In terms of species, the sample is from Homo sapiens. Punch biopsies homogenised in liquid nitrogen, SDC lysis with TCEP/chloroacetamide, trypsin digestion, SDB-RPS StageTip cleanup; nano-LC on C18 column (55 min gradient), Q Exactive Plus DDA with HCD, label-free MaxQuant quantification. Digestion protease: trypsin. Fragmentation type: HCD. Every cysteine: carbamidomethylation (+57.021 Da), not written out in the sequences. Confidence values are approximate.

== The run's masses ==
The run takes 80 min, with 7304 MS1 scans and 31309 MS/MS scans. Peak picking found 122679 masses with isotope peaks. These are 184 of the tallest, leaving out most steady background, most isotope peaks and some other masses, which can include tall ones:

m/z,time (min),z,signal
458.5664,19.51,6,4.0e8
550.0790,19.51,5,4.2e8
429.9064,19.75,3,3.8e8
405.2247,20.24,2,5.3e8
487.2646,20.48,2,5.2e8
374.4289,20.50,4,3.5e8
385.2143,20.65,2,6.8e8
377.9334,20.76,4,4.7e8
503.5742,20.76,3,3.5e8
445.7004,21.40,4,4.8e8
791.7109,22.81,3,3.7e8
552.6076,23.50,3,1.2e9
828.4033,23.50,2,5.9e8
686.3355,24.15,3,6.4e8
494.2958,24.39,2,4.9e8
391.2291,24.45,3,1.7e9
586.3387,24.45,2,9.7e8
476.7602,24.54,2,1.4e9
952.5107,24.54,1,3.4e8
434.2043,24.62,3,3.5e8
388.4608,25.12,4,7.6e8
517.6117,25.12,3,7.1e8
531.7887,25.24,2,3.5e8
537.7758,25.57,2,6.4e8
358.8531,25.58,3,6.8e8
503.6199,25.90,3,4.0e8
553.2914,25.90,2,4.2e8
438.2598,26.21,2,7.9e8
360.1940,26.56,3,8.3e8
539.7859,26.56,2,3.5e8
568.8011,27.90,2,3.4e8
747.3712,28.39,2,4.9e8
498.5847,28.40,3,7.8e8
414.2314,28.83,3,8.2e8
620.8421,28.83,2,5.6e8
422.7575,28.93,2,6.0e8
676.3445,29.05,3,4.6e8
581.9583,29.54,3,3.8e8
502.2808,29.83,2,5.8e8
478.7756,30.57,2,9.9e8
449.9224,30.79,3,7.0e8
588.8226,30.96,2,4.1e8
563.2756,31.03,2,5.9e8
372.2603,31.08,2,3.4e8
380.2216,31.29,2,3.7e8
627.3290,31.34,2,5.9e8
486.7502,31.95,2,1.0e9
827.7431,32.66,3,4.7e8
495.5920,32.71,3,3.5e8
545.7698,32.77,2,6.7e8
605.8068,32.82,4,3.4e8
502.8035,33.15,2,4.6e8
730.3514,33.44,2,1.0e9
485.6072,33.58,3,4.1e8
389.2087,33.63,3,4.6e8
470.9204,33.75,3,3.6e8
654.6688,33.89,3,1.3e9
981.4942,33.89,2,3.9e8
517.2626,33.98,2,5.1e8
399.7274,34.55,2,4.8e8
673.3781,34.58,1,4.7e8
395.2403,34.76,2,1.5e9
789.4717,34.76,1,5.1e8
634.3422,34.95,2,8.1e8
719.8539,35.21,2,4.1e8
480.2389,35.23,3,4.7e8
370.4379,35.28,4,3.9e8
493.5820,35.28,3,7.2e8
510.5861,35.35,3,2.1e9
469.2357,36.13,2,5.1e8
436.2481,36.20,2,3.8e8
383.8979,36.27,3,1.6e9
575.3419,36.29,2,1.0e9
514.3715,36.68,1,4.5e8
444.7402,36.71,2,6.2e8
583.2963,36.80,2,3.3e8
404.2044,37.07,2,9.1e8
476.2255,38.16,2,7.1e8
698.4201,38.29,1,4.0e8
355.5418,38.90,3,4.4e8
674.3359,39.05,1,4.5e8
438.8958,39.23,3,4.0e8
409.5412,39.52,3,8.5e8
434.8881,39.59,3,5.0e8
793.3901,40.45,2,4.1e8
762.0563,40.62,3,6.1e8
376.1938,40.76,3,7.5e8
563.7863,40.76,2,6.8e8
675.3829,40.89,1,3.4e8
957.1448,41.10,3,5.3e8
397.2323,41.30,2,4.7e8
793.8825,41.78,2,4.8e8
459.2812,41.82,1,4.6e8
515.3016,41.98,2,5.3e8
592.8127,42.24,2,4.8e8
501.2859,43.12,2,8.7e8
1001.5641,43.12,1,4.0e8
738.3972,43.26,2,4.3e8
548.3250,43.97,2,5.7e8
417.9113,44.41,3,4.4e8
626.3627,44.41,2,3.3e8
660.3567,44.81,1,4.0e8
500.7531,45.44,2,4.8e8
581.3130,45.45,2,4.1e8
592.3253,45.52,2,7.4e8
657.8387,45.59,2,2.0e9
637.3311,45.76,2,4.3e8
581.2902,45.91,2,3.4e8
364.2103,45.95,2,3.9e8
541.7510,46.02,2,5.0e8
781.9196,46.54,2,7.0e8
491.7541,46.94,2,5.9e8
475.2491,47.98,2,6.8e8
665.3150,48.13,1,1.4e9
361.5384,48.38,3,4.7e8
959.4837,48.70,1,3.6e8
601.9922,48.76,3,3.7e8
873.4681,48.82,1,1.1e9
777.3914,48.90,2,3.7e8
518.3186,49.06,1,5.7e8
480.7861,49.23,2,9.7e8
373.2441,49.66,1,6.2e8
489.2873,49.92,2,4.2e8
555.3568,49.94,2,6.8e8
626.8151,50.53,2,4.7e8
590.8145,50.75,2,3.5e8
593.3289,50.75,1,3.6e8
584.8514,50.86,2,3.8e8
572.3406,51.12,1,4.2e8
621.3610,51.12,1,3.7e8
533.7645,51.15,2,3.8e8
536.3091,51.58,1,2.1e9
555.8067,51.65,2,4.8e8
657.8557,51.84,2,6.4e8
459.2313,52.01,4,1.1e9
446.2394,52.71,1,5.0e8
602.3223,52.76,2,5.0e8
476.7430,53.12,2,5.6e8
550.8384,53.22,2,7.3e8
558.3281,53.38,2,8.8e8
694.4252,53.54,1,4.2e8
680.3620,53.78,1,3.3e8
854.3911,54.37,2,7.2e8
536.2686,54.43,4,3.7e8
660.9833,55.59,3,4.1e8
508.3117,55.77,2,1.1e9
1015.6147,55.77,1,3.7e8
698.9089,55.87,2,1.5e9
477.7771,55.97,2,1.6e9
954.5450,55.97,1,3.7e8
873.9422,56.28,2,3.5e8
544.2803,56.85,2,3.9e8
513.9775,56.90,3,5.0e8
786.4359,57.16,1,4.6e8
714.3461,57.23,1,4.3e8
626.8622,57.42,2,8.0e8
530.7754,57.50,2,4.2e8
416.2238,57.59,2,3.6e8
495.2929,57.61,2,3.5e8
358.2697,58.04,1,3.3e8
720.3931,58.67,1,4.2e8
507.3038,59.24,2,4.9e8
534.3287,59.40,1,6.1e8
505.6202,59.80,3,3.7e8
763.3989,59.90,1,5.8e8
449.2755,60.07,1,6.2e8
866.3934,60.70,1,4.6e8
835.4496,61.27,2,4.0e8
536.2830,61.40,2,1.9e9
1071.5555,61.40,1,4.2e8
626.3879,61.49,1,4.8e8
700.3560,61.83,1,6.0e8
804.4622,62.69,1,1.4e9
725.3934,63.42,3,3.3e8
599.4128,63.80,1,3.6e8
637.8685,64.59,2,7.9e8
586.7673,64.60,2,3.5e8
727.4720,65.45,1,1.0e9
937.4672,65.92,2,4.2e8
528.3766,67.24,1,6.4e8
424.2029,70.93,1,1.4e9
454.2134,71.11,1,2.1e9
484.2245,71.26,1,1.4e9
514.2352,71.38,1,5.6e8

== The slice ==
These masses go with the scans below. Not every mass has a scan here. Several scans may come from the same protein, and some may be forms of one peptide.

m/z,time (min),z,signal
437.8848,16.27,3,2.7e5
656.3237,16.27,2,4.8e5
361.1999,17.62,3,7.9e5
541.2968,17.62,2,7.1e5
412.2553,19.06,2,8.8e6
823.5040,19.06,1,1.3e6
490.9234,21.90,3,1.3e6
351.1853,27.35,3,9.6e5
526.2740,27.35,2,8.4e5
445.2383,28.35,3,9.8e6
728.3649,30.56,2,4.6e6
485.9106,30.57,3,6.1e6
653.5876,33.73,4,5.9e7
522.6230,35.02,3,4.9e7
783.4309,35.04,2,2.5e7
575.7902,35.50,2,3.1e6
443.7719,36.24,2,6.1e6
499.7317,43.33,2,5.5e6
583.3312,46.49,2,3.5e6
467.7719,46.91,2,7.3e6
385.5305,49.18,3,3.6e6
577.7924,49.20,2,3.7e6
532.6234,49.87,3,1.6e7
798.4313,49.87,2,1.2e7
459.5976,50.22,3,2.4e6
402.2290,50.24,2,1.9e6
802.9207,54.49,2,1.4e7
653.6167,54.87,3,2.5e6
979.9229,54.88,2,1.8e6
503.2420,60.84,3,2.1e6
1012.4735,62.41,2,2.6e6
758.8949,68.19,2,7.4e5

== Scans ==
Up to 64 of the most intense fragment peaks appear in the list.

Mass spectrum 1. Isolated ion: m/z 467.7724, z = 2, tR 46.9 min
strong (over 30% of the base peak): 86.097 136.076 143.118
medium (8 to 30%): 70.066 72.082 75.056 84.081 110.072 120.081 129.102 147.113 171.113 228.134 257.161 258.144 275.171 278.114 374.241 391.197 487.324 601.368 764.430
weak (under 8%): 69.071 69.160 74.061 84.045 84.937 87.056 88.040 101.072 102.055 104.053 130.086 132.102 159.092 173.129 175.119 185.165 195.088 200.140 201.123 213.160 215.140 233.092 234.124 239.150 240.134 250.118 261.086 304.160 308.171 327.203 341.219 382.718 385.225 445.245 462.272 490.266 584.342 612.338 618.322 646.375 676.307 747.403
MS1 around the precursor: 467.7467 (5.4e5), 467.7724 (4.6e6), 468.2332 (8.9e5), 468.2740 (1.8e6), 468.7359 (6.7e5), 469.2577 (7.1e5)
Proposed peptide: GIYNLVQK - 0.99
From: X-ray repair cross-complementing protein 6 (XRCC6, P12956)
What each peak is:
- 72.082: V immonium
- 84.045: Q-NH3 immonium
- 84.081: K-NH3 immonium
- 86.097: L/I immonium
- 87.056: N immonium
- 101.072: Q immonium
- 129.102: y1-H2O
- 130.086: y1-NH3
- 136.076: Y immonium
- 143.118: a2
- 147.113: y1
- 171.113: b2
- 185.165: internal LV-CO
- 200.140: internal NL-CO
- 213.160: internal LV
- 228.134: internal NL
- 250.118: internal YN-CO
- 257.161: y2-H2O
- 258.144: y2-NH3
- 275.171: y2
- 278.114: internal YN
- 327.203: internal NLV
- 341.219: internal LVQ
- 374.241: y3
- 382.718: y6(2+)
- 391.197: internal IYN
- 487.324: y4
- 490.266: internal YNLV
- 584.342: y5-NH3
- 601.368: y5
- 747.403: y6-NH3
- 764.430: y6

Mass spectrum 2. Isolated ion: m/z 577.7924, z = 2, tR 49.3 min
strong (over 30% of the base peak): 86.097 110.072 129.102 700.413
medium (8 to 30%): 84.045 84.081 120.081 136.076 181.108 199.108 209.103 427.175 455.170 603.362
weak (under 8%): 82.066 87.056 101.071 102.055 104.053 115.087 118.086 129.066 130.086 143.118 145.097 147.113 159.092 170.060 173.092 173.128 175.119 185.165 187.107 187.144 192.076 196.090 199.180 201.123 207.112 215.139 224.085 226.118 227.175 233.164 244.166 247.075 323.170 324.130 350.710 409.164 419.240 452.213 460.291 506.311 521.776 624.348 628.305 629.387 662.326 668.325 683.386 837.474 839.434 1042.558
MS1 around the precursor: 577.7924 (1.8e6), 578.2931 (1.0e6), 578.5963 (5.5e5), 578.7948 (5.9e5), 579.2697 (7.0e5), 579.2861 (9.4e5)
Proposed peptide: MDAHPPRLFA - 0.99
From: Gelsolin (GSN, P06396)
What each peak is:
- 86.097: L/I immonium
- 104.053: M immonium
- 110.072: H immonium
- 120.081: F immonium
- 181.108: internal AH-CO
- 209.103: internal AH
- 247.075: b2
- 324.130: internal DAH
- 350.710: y6(2+)
- 419.240: y7(2+)
- 427.175: a4
- 455.170: b4
- 506.311: y4
- 603.362: y5
- 683.386: y6-NH3
- 700.413: y6
- 837.474: y7

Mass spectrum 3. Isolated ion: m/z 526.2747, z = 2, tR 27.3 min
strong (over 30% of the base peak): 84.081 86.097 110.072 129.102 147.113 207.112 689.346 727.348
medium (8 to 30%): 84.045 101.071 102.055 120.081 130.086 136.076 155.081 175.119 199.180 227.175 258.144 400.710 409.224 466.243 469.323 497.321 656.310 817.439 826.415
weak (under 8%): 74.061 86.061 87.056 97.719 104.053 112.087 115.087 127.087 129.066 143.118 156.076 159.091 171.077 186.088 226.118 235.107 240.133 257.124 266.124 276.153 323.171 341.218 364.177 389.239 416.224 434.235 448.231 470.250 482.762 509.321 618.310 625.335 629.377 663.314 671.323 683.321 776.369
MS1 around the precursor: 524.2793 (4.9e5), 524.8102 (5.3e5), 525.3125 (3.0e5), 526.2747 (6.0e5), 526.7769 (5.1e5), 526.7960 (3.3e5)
Proposed peptide: SFKANDIEK - 0.99
From: Actin-related protein 2/3 complex subunit 5 (ARPC5, O15511)
What each peak is:
- 84.045: E-H2O immonium
- 84.081: K-NH3 immonium
- 86.097: L/I immonium
- 87.056: N immonium
- 102.055: E immonium
- 120.081: F immonium
- 129.102: y1-H2O
- 130.086: y1-NH3
- 147.113: y1
- 207.112: a2
- 235.107: b2
- 258.144: y2-H2O
- 276.153: y2
- 389.239: y3
- 400.710: y7-NH3(2+)
- 409.224: y7(2+)
- 416.224: b4-H2O
- 434.235: b4
- 482.762: y8(2+)
- 618.310: y5
- 663.314: b6
- 689.346: y6
- 817.439: y7

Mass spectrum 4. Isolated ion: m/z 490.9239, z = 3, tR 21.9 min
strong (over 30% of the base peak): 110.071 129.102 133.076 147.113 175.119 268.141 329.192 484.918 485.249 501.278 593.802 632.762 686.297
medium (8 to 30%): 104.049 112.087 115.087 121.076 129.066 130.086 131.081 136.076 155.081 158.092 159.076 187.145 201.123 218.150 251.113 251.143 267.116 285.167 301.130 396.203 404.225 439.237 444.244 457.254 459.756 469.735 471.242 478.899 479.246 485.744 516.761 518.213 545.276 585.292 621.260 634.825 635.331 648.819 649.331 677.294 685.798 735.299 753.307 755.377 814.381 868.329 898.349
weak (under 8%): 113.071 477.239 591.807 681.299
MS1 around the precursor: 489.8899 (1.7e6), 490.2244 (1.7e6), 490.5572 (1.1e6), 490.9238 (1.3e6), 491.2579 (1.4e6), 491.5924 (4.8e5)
Proposed peptide: QRPGPYDRPGTAR - 0.99
From: Heterogeneous nuclear ribonucleoprotein F (HNRNPF, P52597)
What each peak is:
- 112.087: R-NH3 immonium
- 131.081: internal GT-CO
- 136.076: Y immonium
- 155.081: internal PG
- 158.092: y1-NH3
- 159.076: internal GT
- 175.119: y1
- 251.143: y5(2+)
- 268.141: b2-NH3
- 285.167: b2
- 329.192: y6(2+)
- 396.203: y11(3+)
- 404.225: y4
- 439.237: b4
- 477.239: b8-NH3(2+)
- 484.918: precursor-H2O(3+)
- 485.249: precursor-NH3(3+)
- 485.744: b8(2+)
- 501.278: y5
- 516.761: y9(2+)
- 545.276: y10(2+)
- 585.292: y11-NH3(2+)
- 593.802: y11(2+)
- 648.819: b12(2+)
- 755.377: y7-NH3
- 814.381: b7

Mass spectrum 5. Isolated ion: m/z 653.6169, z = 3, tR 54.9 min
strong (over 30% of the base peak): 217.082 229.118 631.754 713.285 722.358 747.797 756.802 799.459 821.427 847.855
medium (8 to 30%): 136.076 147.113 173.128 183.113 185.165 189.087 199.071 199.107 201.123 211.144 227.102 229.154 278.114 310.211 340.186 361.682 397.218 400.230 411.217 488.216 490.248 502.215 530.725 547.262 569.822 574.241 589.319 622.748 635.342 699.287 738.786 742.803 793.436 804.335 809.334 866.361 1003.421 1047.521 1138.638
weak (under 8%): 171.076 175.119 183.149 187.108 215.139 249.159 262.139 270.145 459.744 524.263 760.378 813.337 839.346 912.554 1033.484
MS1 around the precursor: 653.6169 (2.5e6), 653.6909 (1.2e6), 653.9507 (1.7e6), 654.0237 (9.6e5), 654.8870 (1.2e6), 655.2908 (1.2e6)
Proposed peptide: RFQDMMGHGSDYSLSEV - 0.99
From: X-ray repair cross-complementing protein 6 (XRCC6, P12956)
What each peak is:
- 136.076: Y immonium
- 173.128: internal SL-CO
- 183.113: internal SL-H2O
- 189.087: internal SE-CO
- 199.071: internal SE-H2O
- 201.123: internal SL
- 217.082: internal SE
- 229.118: y2-H2O
- 502.215: b8(2+)
- 530.725: b9(2+)
- 547.262: b4
- 574.241: b10(2+)
- 622.748: b11-H2O(2+)
- 631.754: b11(2+)
- 713.285: b12(2+)
- 747.797: b13-H2O(2+)
- 756.802: b13(2+)
- 804.335: b14-H2O(2+)
- 809.334: b6
- 813.337: b14(2+)
- 847.855: b15-H2O(2+)
- 866.361: b7
- 1003.421: b8

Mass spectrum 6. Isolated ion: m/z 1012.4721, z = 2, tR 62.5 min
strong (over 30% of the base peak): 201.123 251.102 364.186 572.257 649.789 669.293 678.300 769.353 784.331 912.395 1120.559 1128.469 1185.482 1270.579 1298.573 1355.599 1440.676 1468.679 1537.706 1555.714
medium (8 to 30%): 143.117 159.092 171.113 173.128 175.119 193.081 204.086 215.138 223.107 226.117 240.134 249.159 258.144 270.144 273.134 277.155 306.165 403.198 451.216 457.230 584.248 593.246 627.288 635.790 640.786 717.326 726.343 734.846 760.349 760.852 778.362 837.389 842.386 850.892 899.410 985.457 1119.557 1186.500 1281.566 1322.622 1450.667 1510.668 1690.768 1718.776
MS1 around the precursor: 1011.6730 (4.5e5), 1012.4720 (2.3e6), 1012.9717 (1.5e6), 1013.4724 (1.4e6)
Proposed peptide: NWRDPDQTDGLGLSYLSS - 0.99
From: Gelsolin (GSN, P06396)
What each peak is:
- 143.117: internal GL-CO
- 159.092: W immonium
- 171.113: internal GL
- 173.128: internal LS-CO
- 193.081: y2
- 201.123: internal LS
- 223.107: internal SY-CO
- 240.134: internal GLS-H2O
- 249.159: internal YL-CO
- 251.102: internal SY
- 258.144: internal GLS
- 273.134: a2
- 277.155: internal YL
- 306.165: y3
- 364.186: internal LSY
- 451.216: y4-H2O
- 457.230: b3
- 572.257: b4
- 584.248: b10-H2O(2+)
- 593.246: b10(2+)
- 640.786: b11-H2O(2+)
- 649.789: b11(2+)
- 669.293: b12-H2O(2+)
- 678.300: b12(2+)
- 734.846: b13(2+)
- 769.353: b14-H2O(2+)
- 778.362: b14(2+)
- 784.331: b6
- 850.892: b15-H2O(2+)
- 912.395: b7
- 1128.469: b9
- 1185.482: b10
- 1270.579: a11
- 1298.573: b11
- 1355.599: b12
- 1440.676: a13
- 1450.667: b13-H2O
- 1468.679: b13
- 1537.706: b14-H2O
- 1555.714: b14
- 1690.768: a15
- 1718.776: b15

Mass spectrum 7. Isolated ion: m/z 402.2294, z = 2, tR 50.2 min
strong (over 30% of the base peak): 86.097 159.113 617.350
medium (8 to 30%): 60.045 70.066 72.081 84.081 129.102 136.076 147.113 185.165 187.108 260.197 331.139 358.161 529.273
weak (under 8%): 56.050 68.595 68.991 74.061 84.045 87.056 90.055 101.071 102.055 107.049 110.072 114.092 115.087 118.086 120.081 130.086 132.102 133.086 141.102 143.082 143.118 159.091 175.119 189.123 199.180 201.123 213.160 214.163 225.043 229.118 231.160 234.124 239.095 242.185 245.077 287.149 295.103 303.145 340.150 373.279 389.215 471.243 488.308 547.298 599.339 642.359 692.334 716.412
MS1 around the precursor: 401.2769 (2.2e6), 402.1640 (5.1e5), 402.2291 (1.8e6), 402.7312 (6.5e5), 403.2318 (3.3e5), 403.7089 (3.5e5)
Proposed peptide: SVEDILK - 0.50; else SVEDLLK - 0.50
Mass alone cannot separate the I and L versions.
From: Phosphoglucomutase-1 (PGM1, P36871) (or a close relative)
What each peak is, assuming the first:
- 60.045: a1
- 72.081: V immonium
- 84.045: E-H2O immonium
- 84.081: K-NH3 immonium
- 86.097: L/I immonium
- 102.055: E immonium
- 129.102: y1-H2O
- 130.086: y1-NH3
- 147.113: y1
- 159.113: a2
- 187.108: b2
- 201.123: internal VE-CO
- 229.118: internal VE
- 242.185: y2-H2O
- 245.077: internal ED
- 260.197: y2
- 340.150: internal EDI-H2O
- 358.161: internal EDI
- 373.279: y3
- 471.243: internal EDIL
- 488.308: y4
- 599.339: y5-H2O
- 617.350: y5
- 716.412: y6

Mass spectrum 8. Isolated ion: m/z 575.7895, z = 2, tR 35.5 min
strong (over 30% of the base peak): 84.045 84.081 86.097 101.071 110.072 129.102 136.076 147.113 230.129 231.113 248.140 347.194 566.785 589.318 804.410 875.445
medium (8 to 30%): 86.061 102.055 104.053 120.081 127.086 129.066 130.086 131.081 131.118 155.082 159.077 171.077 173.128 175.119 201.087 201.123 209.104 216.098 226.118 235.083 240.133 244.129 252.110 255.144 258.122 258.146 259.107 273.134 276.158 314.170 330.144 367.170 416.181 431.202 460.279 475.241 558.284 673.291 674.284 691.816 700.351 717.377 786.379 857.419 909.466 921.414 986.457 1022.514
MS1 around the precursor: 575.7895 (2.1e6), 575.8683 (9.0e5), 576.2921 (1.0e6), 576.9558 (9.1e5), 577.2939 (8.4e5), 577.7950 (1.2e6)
Proposed peptide: QFASQEIAEK - 0.50; else QFASQELAEK - 0.50
Mass alone cannot separate the I and L versions.
From: Heterogeneous nuclear ribonucleoprotein F (HNRNPF, P52597) (or a close relative)
What each peak is, assuming the first:
- 84.045: E-H2O immonium
- 84.081: K-NH3 immonium
- 86.097: L/I immonium
- 101.071: a1
- 102.055: E immonium
- 120.081: F immonium
- 129.102: y1-H2O
- 130.086: y1-NH3
- 131.081: internal AS-CO
- 147.113: y1
- 159.077: internal AS
- 201.087: internal AE
- 216.098: internal SQ
- 248.140: a2
- 258.122: b2-H2O
- 258.146: y2-H2O
- 259.107: b2-NH3
- 276.158: y2
- 314.170: internal EIA
- 330.144: b3-NH3
- 347.194: y3
- 416.181: internal ASQE
- 460.279: y4
- 566.785: precursor-H2O(2+)
- 589.318: y5
- 673.291: b6-H2O
- 674.284: b6-NH3
- 700.351: y6-NH3
- 717.377: y6
- 786.379: b7-H2O
- 804.410: y7
- 857.419: b8-H2O
- 875.445: y8
- 986.457: b9-H2O
- 1022.514: y9

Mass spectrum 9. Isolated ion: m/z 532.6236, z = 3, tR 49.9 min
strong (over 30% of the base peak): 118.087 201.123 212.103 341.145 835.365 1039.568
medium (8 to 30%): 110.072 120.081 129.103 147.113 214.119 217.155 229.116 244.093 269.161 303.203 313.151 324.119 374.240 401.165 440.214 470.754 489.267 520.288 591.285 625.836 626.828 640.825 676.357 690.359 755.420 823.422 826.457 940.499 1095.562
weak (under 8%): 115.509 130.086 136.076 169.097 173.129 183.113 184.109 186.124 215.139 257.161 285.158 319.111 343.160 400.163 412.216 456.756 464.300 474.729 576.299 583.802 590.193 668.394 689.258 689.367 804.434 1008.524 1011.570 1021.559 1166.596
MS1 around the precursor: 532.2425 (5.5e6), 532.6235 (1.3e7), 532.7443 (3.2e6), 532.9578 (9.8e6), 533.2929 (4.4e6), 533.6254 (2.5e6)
Proposed peptide: GGVASGFKHVVPNEVV - 0.99
From: Gelsolin (GSN, P06396)
What each peak is:
- 110.072: H immonium
- 118.087: y1
- 120.081: F immonium
- 186.124: a3
- 214.119: b3
- 217.155: y2
- 257.161: a4
- 285.158: b4
- 341.145: internal PNE
- 343.160: internal NEV
- 412.216: b9-H2O(2+)
- 440.214: internal VPNE
- 464.300: internal KHVV
- 470.754: b10(2+)
- 520.288: b11(2+)
- 625.836: b13(2+)
- 690.359: b14(2+)
- 823.422: b9-H2O
- 940.499: b10
- 1011.570: a11
- 1021.559: b11-H2O
- 1039.568: b11

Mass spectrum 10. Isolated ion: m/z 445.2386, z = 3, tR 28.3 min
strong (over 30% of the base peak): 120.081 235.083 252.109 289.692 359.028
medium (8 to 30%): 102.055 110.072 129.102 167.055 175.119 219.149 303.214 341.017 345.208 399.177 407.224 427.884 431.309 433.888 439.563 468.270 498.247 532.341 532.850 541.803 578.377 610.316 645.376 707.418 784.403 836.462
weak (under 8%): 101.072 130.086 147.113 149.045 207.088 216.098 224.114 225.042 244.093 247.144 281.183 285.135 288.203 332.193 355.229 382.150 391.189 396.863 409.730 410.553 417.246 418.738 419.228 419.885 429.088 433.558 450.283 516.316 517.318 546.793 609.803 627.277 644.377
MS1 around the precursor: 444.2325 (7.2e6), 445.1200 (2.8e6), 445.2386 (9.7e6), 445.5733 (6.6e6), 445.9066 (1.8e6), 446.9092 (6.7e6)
Proposed peptide: unknown

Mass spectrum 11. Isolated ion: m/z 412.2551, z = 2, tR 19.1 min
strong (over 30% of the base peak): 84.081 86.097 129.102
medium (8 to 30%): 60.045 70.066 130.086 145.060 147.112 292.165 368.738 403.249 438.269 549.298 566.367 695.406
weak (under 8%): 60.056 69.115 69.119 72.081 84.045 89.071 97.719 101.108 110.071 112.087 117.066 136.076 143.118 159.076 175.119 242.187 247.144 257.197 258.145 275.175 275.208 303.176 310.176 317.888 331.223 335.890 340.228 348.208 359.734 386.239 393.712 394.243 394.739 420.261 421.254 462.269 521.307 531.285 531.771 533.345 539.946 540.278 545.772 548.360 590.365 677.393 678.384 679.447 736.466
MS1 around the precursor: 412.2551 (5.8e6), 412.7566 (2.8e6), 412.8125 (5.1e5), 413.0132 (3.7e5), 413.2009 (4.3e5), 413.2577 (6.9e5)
Proposed peptide: SGLKYKK - 0.99
From: Gelsolin (GSN, P06396)
What each peak is:
- 60.045: a1
- 84.081: K-NH3 immonium
- 86.097: L/I immonium
- 101.108: K immonium
- 117.066: a2
- 129.102: y1-H2O
- 130.086: y1-NH3
- 136.076: Y immonium
- 145.060: b2
- 147.112: y1
- 242.187: internal LK
- 257.197: y2-H2O
- 258.145: b3
- 275.175: y4-NH3(2+)
- 275.208: y2
- 292.165: internal KY
- 340.228: y5(2+)
- 368.738: y6(2+)
- 386.239: b4
- 403.249: precursor-H2O(2+)
- 420.261: y3-H2O
- 438.269: y3
- 462.269: internal GLKY
- 521.307: a5
- 531.285: b5-H2O
- 533.345: internal LKYK
- 549.298: b5
- 566.367: y4
- 677.393: b6
- 679.447: y5
- 736.466: y6

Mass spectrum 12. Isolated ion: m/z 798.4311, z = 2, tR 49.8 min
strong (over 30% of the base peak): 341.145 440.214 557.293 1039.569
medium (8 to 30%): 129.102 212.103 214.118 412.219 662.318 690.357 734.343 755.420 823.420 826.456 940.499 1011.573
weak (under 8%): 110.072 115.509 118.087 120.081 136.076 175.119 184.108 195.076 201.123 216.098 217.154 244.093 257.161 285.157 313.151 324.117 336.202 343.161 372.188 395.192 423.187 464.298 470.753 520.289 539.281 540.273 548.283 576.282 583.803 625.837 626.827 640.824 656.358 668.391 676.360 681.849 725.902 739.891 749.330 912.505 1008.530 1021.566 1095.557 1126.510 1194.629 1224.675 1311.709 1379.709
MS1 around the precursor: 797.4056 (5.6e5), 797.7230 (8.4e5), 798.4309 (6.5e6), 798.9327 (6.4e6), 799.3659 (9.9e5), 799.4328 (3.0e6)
The same neutral mass as scan 9, in a different charge state and at about the same time. The peaks in common include that scan's b10, b10(2+), b11, b11(2+), b13(2+), b14(2+), y1 and y2.
Proposed peptide: GGVASGFKHVVPNEVV - 0.99
From: Gelsolin (GSN, P06396)
What each peak is:
- 110.072: H immonium
- 118.087: y1
- 120.081: F immonium
- 184.108: internal PN-CO
- 212.103: internal PN
- 214.118: b3
- 216.098: internal ASG
- 217.154: y2
- 244.093: internal NE
- 257.161: a4
- 285.157: b4
- 336.202: internal HVV
- 341.145: internal PNE
- 343.161: internal NEV
- 372.188: b5
- 412.219: b9-H2O(2+)
- 440.214: internal VPNE
- 464.298: internal KHVV
- 470.753: b10(2+)
- 520.289: b11(2+)
- 539.281: y5-H2O
- 548.283: a7
- 557.293: y5
- 576.282: b7
- 625.837: b13(2+)
- 656.358: y6
- 681.849: b14-NH3(2+)
- 690.357: b14(2+)
- 739.891: b15(2+)
- 823.420: b9-H2O
- 912.505: a10
- 940.499: b10
- 1011.573: a11
- 1021.566: b11-H2O
- 1039.569: b11
- 1224.675: y11
- 1311.709: y12
- 1379.709: b14

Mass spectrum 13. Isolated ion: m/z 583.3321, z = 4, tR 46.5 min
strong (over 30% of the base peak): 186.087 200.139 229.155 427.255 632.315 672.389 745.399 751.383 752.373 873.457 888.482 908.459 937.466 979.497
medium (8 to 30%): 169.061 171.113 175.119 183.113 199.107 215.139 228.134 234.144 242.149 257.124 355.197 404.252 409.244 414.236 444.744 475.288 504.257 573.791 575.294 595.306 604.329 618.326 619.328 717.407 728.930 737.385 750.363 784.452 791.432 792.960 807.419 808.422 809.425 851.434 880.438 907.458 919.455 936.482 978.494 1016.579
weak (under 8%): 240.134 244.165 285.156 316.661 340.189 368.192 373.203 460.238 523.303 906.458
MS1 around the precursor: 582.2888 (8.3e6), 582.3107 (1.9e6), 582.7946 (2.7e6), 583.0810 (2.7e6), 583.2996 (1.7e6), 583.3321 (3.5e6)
Proposed peptide: RSPYAGLQLGAAKKPPVTFAEK selected as M+1 - 0.90
From: Tripartite motif-containing protein 29 (TRIM29, Q14134)
What each peak is:
- 242.149: internal AGL
- 316.661: b6(2+)
- 373.203: b7(2+)
- 444.744: y8(2+)
- 504.257: b4
- 575.294: b5
- 595.306: y5
- 632.315: b6
- 672.389: y13(2+)
- 717.407: a7
- 728.930: y14(2+)
- 745.399: b7
- 784.452: y15-NH3(2+)
- 791.432: y7
- 792.960: y15(2+)
- 873.457: b8
- 888.482: y8
- 1016.579: y9

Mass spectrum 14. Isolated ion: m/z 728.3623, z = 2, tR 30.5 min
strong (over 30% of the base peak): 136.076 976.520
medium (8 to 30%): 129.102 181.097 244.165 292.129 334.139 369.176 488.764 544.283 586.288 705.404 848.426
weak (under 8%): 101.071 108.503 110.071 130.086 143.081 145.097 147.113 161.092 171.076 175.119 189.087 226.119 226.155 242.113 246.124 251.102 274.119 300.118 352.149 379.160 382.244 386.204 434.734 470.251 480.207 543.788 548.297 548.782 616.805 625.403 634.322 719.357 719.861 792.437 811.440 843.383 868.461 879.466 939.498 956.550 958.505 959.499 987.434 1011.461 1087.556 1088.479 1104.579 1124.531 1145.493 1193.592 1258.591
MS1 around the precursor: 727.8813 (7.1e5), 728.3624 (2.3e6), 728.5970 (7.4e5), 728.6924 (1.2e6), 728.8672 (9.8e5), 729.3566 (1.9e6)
Proposed peptide: TSYQPSSPGRFTK - 0.99
From: Tripartite motif-containing protein 29 (TRIM29, Q14134)
What each peak is:
- 101.071: Q immonium
- 129.102: y1-H2O
- 130.086: y1-NH3
- 136.076: Y immonium
- 147.113: y1
- 161.092: a2
- 171.076: b2-H2O
- 189.087: b2
- 226.119: internal QP
- 242.113: internal SPG
- 251.102: internal SY
- 292.129: internal YQ
- 334.139: b3-H2O
- 352.149: b3
- 369.176: internal PSSP
- 379.160: internal SYQ
- 480.207: b4
- 488.764: y9(2+)
- 543.788: y10-H2O(2+)
- 544.283: y10-NH3(2+)
- 634.322: y11(2+)
- 705.404: y6
- 719.357: precursor-H2O(2+)
- 719.861: precursor-H2O(2+) isotope
- 792.437: y7
- 879.466: y8
- 958.505: y9-H2O
- 959.499: y9-NH3
- 976.520: y9
- 1087.556: y10-NH3
- 1104.579: y10

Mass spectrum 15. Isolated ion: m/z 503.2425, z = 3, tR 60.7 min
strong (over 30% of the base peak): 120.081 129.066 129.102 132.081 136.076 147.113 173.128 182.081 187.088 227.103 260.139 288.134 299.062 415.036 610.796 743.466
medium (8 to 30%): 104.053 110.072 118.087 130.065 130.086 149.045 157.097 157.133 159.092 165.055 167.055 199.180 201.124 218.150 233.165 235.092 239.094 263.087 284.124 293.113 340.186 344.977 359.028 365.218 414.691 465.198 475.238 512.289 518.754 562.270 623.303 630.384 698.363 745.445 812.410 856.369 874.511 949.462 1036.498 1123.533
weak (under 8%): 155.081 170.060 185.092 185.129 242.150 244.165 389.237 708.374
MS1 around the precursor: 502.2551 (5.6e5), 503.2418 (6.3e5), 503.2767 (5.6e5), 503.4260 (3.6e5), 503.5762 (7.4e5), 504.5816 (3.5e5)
Proposed peptide: TWPSSHNWFFAK - 0.99
From: Protein CREG1 (CREG1, O75629)
What each peak is:
- 110.072: H immonium
- 120.081: F immonium
- 129.102: y1-H2O
- 130.086: y1-NH3
- 147.113: y1
- 159.092: W immonium
- 201.124: y2-NH3
- 218.150: y2
- 260.139: a2
- 288.134: b2
- 365.218: y3
- 475.238: y7(2+)
- 512.289: y4
- 518.754: y8(2+)
- 562.270: y9(2+)
- 610.796: y10(2+)
- 698.363: y5
- 812.410: y6
- 949.462: y7
- 1036.498: y8
- 1123.533: y9

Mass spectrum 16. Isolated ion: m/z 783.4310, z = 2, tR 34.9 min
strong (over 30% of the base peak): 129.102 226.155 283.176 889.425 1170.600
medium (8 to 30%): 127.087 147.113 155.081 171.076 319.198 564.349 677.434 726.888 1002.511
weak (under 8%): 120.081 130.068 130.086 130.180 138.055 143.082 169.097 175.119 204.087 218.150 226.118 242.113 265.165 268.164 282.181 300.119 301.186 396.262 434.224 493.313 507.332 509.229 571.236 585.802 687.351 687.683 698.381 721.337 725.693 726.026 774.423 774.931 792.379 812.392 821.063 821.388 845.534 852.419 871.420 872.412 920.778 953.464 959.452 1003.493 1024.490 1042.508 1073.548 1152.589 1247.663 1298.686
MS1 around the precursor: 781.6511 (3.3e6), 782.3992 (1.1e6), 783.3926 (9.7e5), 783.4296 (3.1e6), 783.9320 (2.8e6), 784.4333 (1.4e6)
Proposed peptide: LGPKPALPAGTEDTAK - 0.99
From: Gelsolin (GSN, P06396)
What each peak is:
- 127.087: internal GP-CO
- 129.102: y1-H2O
- 130.086: y1-NH3
- 147.113: y1
- 155.081: internal GP
- 169.097: internal PA
- 218.150: y2
- 226.118: internal PAG
- 226.155: internal PK
- 268.164: b3
- 282.181: internal PAL
- 283.176: internal GPK
- 301.186: y3-H2O
- 319.198: y3
- 396.262: b4
- 434.224: y4
- 493.313: b5
- 507.332: internal PKPAL
- 564.349: b6
- 571.236: internal PAGTED
- 585.802: y12(2+)
- 677.434: b7
- 698.381: y14(2+)
- 721.337: y7
- 726.888: y15(2+)
- 774.423: precursor-H2O(2+)
- 774.931: precursor-H2O(2+) isotope
- 792.379: y8
- 871.420: y9-H2O
- 889.425: y9
- 1002.511: y10
- 1073.548: y11
- 1152.589: y12-H2O
- 1170.600: y12
- 1247.663: b13
- 1298.686: y13

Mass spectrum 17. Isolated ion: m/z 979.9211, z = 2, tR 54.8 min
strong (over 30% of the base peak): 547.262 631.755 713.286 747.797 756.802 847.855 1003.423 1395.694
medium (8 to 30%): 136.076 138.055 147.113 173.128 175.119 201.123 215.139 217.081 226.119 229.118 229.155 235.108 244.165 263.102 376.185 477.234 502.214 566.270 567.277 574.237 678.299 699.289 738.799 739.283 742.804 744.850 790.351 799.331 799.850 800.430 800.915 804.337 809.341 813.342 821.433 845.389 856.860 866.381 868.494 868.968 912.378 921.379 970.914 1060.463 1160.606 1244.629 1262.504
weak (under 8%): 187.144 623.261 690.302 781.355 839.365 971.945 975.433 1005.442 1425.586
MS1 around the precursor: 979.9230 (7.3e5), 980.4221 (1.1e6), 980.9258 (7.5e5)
Same neutral mass as scan 5, at another charge and at about the same time. The peaks in common include scan 5's b6, b8, b8(2+), b10(2+), b11(2+), b12(2+), b13(2+) and b14(2+).
Proposed peptide: RFQDMMGHGSDYSLSEV - 0.99
From: X-ray repair cross-complementing protein 6 (XRCC6, P12956)
What each peak is:
- 136.076: Y immonium
- 173.128: internal SL-CO
- 201.123: internal SL
- 217.081: internal SE
- 229.118: y2-H2O
- 502.214: b8(2+)
- 547.262: b4
- 574.237: b10(2+)
- 631.755: b11(2+)
- 678.299: b5
- 713.286: b12(2+)
- 747.797: b13-H2O(2+)
- 756.802: b13(2+)
- 804.337: b14-H2O(2+)
- 809.341: b6
- 813.342: b14(2+)
- 847.855: b15-H2O(2+)
- 856.860: b15(2+)
- 912.378: b16-H2O(2+)
- 921.379: b16(2+)
- 970.914: precursor-H2O(2+)
- 975.433: a8
- 1003.423: b8
- 1262.504: b11

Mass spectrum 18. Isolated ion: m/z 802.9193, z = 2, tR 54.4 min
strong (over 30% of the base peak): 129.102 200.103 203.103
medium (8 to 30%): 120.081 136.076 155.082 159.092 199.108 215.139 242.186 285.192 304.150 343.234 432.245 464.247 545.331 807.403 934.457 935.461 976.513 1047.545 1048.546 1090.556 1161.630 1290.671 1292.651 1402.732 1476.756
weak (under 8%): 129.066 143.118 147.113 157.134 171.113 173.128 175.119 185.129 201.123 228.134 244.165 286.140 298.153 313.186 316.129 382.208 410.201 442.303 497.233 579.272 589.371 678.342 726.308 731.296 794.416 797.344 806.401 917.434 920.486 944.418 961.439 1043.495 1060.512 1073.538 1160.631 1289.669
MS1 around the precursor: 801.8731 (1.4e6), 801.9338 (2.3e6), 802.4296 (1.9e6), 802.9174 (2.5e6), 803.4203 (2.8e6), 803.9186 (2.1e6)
Proposed peptide: AGALNSNDAFVLKTPS - 0.99
From: Gelsolin (GSN, P06396)
What each peak is:
- 120.081: F immonium
- 129.066: b2
- 157.134: internal AL-CO
- 171.113: internal TP-CO
- 185.129: internal AL
- 199.108: internal TP
- 200.103: b3
- 203.103: y2
- 228.134: internal LN
- 242.186: internal LK
- 285.192: a4
- 286.140: y3-H2O
- 304.150: y3
- 313.186: b4
- 343.234: internal LKT
- 410.201: b5-NH3
- 432.245: y4
- 442.303: internal VLKT
- 497.233: b6-NH3
- 545.331: y5
- 726.308: b8-NH3
- 797.344: b9-NH3
- 944.418: b10-NH3
- 961.439: b10
- 1060.512: b11
- 1292.651: y12
- 1402.732: b14
- 1476.756: y14

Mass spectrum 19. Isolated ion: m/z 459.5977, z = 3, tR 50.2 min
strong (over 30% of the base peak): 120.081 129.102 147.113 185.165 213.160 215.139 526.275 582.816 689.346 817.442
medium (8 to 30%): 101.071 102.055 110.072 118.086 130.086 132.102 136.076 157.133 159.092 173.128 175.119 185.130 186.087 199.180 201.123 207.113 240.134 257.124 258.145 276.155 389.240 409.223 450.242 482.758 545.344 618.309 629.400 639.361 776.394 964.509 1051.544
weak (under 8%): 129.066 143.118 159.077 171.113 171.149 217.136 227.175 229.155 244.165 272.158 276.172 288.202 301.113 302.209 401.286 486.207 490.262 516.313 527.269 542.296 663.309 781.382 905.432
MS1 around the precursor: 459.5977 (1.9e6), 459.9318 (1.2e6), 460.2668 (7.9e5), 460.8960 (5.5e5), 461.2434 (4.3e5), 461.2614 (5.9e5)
Against scan 3, this peptide measures about 325.24 Da heavier. Recurring here: that scan's y1, y2, y3, y5, y6, y7, y7(2+) and y8(2+).
Proposed peptide: VLISFKANDIEK - 0.99
From: Actin-related protein 2/3 complex subunit 5 (ARPC5, O15511)
What each peak is:
- 102.055: E immonium
- 120.081: F immonium
- 129.102: y1-H2O
- 130.086: y1-NH3
- 147.113: y1
- 173.128: internal IS-CO
- 185.165: a2
- 186.087: internal AN
- 199.180: internal LI-CO
- 201.123: internal IS
- 213.160: b2
- 227.175: internal LI
- 258.145: y2-H2O
- 276.155: y2
- 276.172: internal FK
- 301.113: internal AND
- 389.240: y3
- 409.223: y7(2+)
- 482.758: y8(2+)
- 526.275: y9(2+)
- 582.816: y10(2+)
- 618.309: y5
- 639.361: y11(2+)
- 689.346: y6
- 817.442: y7
- 964.509: y8
- 1051.544: y9

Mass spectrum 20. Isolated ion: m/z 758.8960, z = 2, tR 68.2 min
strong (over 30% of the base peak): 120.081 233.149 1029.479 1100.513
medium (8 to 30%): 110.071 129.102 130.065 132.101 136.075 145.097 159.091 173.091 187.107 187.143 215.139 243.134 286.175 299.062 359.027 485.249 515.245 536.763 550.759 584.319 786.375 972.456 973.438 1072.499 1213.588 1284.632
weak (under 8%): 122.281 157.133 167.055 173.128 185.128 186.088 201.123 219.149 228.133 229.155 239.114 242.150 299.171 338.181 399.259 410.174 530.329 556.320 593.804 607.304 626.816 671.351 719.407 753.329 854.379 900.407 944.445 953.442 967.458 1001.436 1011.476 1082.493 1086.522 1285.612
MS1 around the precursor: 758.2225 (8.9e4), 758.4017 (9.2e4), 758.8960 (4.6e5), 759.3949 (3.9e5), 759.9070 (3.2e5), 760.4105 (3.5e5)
Proposed peptide: FVTHVSDWGALATI - 0.99
From: Protein CREG1 (CREG1, O75629)
What each peak is:
- 110.071: H immonium
- 120.081: F immonium
- 132.101: y1
- 145.097: internal AT-CO
- 157.133: internal AL-CO
- 159.091: W immonium
- 173.091: internal AT
- 173.128: internal VT-CO
- 185.128: internal AL
- 187.107: internal VS
- 201.123: internal VT
- 215.139: y2-H2O
- 219.149: a2
- 233.149: y2
- 239.114: internal TH
- 242.150: internal GAL
- 286.175: y3-H2O
- 338.181: internal VTH
- 399.259: y4-H2O
- 485.249: b4
- 515.245: b9(2+)
- 550.759: b10(2+)
- 556.320: a5
- 584.319: b5
- 607.304: b11(2+)
- 626.816: y12-H2O(2+)
- 671.351: b6
- 786.375: b7
- 972.456: b8
- 1011.476: b9-H2O
- 1029.479: b9
- 1082.493: b10-H2O
- 1100.513: b10
- 1213.588: b11
- 1284.632: b12

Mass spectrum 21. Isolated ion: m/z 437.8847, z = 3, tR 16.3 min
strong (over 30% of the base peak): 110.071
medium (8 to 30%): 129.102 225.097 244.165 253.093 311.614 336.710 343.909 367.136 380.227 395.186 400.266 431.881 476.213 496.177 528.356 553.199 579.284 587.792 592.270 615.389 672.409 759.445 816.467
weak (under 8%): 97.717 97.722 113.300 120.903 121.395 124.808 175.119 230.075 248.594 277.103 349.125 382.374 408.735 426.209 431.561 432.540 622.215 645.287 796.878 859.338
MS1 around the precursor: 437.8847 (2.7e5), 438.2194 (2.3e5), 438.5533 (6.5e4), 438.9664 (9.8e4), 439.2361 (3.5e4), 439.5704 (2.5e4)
Proposed peptide: HDNEGSGSKRPK - 0.99
From: X-ray repair cross-complementing protein 6 (XRCC6, P12956)
What each peak is:
- 110.071: H immonium
- 129.102: y1-H2O
- 225.097: a2
- 230.075: internal DN
- 244.165: y2
- 248.594: b4(2+)
- 253.093: b2
- 277.103: b5(2+)
- 311.614: b6-H2O(2+)
- 336.710: y6(2+)
- 349.125: b7(2+)
- 367.136: b3
- 380.227: y7(2+)
- 400.266: y3
- 408.735: y8(2+)
- 431.881: precursor-H2O(3+)
- 496.177: b4
- 528.356: y4
- 553.199: b5
- 579.284: y11-NH3(2+)
- 587.792: y11(2+)
- 615.389: y5
- 622.215: b6-H2O
- 672.409: y6
- 759.445: y7
- 816.467: y8

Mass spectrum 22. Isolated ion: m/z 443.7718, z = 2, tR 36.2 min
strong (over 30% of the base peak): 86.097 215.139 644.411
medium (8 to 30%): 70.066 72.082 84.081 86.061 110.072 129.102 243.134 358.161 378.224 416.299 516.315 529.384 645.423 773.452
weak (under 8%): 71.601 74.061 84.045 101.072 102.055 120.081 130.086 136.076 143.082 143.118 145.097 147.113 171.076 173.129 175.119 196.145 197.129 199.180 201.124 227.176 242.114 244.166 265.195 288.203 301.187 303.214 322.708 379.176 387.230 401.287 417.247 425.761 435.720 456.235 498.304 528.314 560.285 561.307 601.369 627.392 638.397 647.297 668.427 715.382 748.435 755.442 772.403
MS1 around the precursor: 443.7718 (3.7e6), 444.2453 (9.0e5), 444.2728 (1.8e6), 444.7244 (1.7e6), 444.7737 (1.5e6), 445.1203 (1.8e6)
Proposed peptide: LEDLLRK - 0.95
From: X-ray repair cross-complementing protein 6 (XRCC6, P12956) (or a close relative)
What each peak is:
- 84.045: E-H2O immonium
- 84.081: K-NH3 immonium
- 86.097: L/I immonium
- 102.055: E immonium
- 129.102: y1-H2O
- 130.086: y1-NH3
- 147.113: y1
- 199.180: internal LL-CO
- 215.139: a2
- 227.176: internal LL
- 243.134: b2
- 265.195: y4(2+)
- 303.214: y2
- 322.708: y5(2+)
- 358.161: b3
- 378.224: y6-H2O(2+)
- 387.230: y6(2+)
- 416.299: y3
- 498.304: internal DLLR
- 529.384: y4
- 644.411: y5
- 755.442: y6-H2O
- 773.452: y6

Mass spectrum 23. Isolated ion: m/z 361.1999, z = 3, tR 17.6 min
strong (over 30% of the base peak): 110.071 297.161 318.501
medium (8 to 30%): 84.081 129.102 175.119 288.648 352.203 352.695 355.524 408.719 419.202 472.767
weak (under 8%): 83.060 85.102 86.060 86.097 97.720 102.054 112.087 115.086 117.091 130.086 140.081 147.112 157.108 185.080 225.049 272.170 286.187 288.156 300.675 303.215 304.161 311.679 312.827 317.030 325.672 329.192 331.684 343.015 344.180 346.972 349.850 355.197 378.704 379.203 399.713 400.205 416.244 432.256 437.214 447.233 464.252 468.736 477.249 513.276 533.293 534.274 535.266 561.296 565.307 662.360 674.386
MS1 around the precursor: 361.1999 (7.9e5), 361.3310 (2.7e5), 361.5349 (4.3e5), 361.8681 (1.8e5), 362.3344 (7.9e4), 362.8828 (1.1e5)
Proposed peptide: HNRLEERK - 0.99
From: Eukaryotic translation initiation factor 3 subunit A (EIF3A, Q14152)
What each peak is:
- 84.081: K-NH3 immonium
- 86.097: L/I immonium
- 102.054: E immonium
- 110.071: H immonium
- 112.087: R-NH3 immonium
- 129.102: y1-H2O
- 130.086: y1-NH3
- 147.112: y1
- 286.187: y2-NH3
- 303.215: y2
- 325.672: b5(2+)
- 355.197: precursor-H2O(3+)
- 355.524: precursor-NH3(3+)
- 432.256: y3
- 464.252: y7-NH3(2+)
- 472.767: y7(2+)
- 513.276: internal NRLE
- 561.296: y4
- 674.386: y5

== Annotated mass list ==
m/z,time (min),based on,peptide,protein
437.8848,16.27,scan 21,HDNEGSGSKRPK,XRCC6
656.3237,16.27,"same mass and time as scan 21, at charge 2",HDNEGSGSKRPK,XRCC6
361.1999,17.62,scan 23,HNRLEERK,EIF3A
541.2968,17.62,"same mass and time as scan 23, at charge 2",HNRLEERK,EIF3A
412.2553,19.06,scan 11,SGLKYKK,GSN
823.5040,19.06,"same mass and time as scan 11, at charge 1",SGLKYKK,GSN
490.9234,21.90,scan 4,QRPGPYDRPGTAR,HNRNPF
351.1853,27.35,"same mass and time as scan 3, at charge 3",SFKANDIEK,ARPC5
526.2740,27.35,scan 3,SFKANDIEK,ARPC5
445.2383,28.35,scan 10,unknown,-
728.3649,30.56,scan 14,TSYQPSSPGRFTK,TRIM29
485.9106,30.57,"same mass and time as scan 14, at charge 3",TSYQPSSPGRFTK,TRIM29
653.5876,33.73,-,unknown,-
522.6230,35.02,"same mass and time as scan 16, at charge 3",LGPKPALPAGTEDTAK,GSN
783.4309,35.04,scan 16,LGPKPALPAGTEDTAK,GSN
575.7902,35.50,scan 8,QFASQEIAEK (I or L uncertain),HNRNPF (or a close relative)
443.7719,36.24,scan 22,LEDLLRK,XRCC6 (or a close relative)
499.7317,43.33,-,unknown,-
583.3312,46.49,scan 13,RSPYAGLQLGAAKKPPVTFAEK selected as M+1,TRIM29
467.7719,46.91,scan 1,GIYNLVQK,XRCC6
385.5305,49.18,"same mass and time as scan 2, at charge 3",MDAHPPRLFA,GSN
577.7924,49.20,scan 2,MDAHPPRLFA,GSN
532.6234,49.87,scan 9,GGVASGFKHVVPNEVV,GSN
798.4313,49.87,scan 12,GGVASGFKHVVPNEVV,GSN
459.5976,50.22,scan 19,VLISFKANDIEK,ARPC5
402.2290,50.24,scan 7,SVEDILK (I or L uncertain),PGM1 (or a close relative)
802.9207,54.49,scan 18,AGALNSNDAFVLKTPS,GSN
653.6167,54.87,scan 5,RFQDMMGHGSDYSLSEV,XRCC6
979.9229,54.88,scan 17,RFQDMMGHGSDYSLSEV,XRCC6
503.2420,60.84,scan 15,TWPSSHNWFFAK,CREG1
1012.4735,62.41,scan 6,NWRDPDQTDGLGLSYLSS,GSN
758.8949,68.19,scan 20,FVTHVSDWGALATI,CREG1

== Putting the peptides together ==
- Scans 1, 5, 17, 21 and 22: 4 peptides of X-ray repair cross-complementing protein 6 (XRCC6, P12956). These scans cover residues 130-146, 239-245, 272-279 and 545-556 of its 609 residues. 1 of the peptides could also come from a close relative.
- Scans 2, 6, 9, 11, 12, 16 and 18: 6 peptides of Gelsolin (GSN, P06396). These scans cover residues 163-185, 274-289, 395-412, 585-600 and 662-671 of its 782 residues.
- Scans 3 and 19: 2 peptides of Actin-related protein 2/3 complex subunit 5 (ARPC5, O15511). These scans cover residues 82-93 of its 151 residues.
- Scans 4 and 8: 2 peptides of Heterogeneous nuclear ribonucleoprotein F (HNRNPF, P52597). These scans cover residues 158-167 and 205-217 of its 415 residues. 1 of the peptides could also come from a close relative.
- Scans 13 and 14: 2 peptides of Tripartite motif-containing protein 29 (TRIM29, Q14134). These scans cover residues 103-124 and 483-495 of its 588 residues.
- Scans 15 and 20: 2 peptides of Protein CREG1 (CREG1, O75629). These scans cover residues 61-74 and 180-191 of its 220 residues.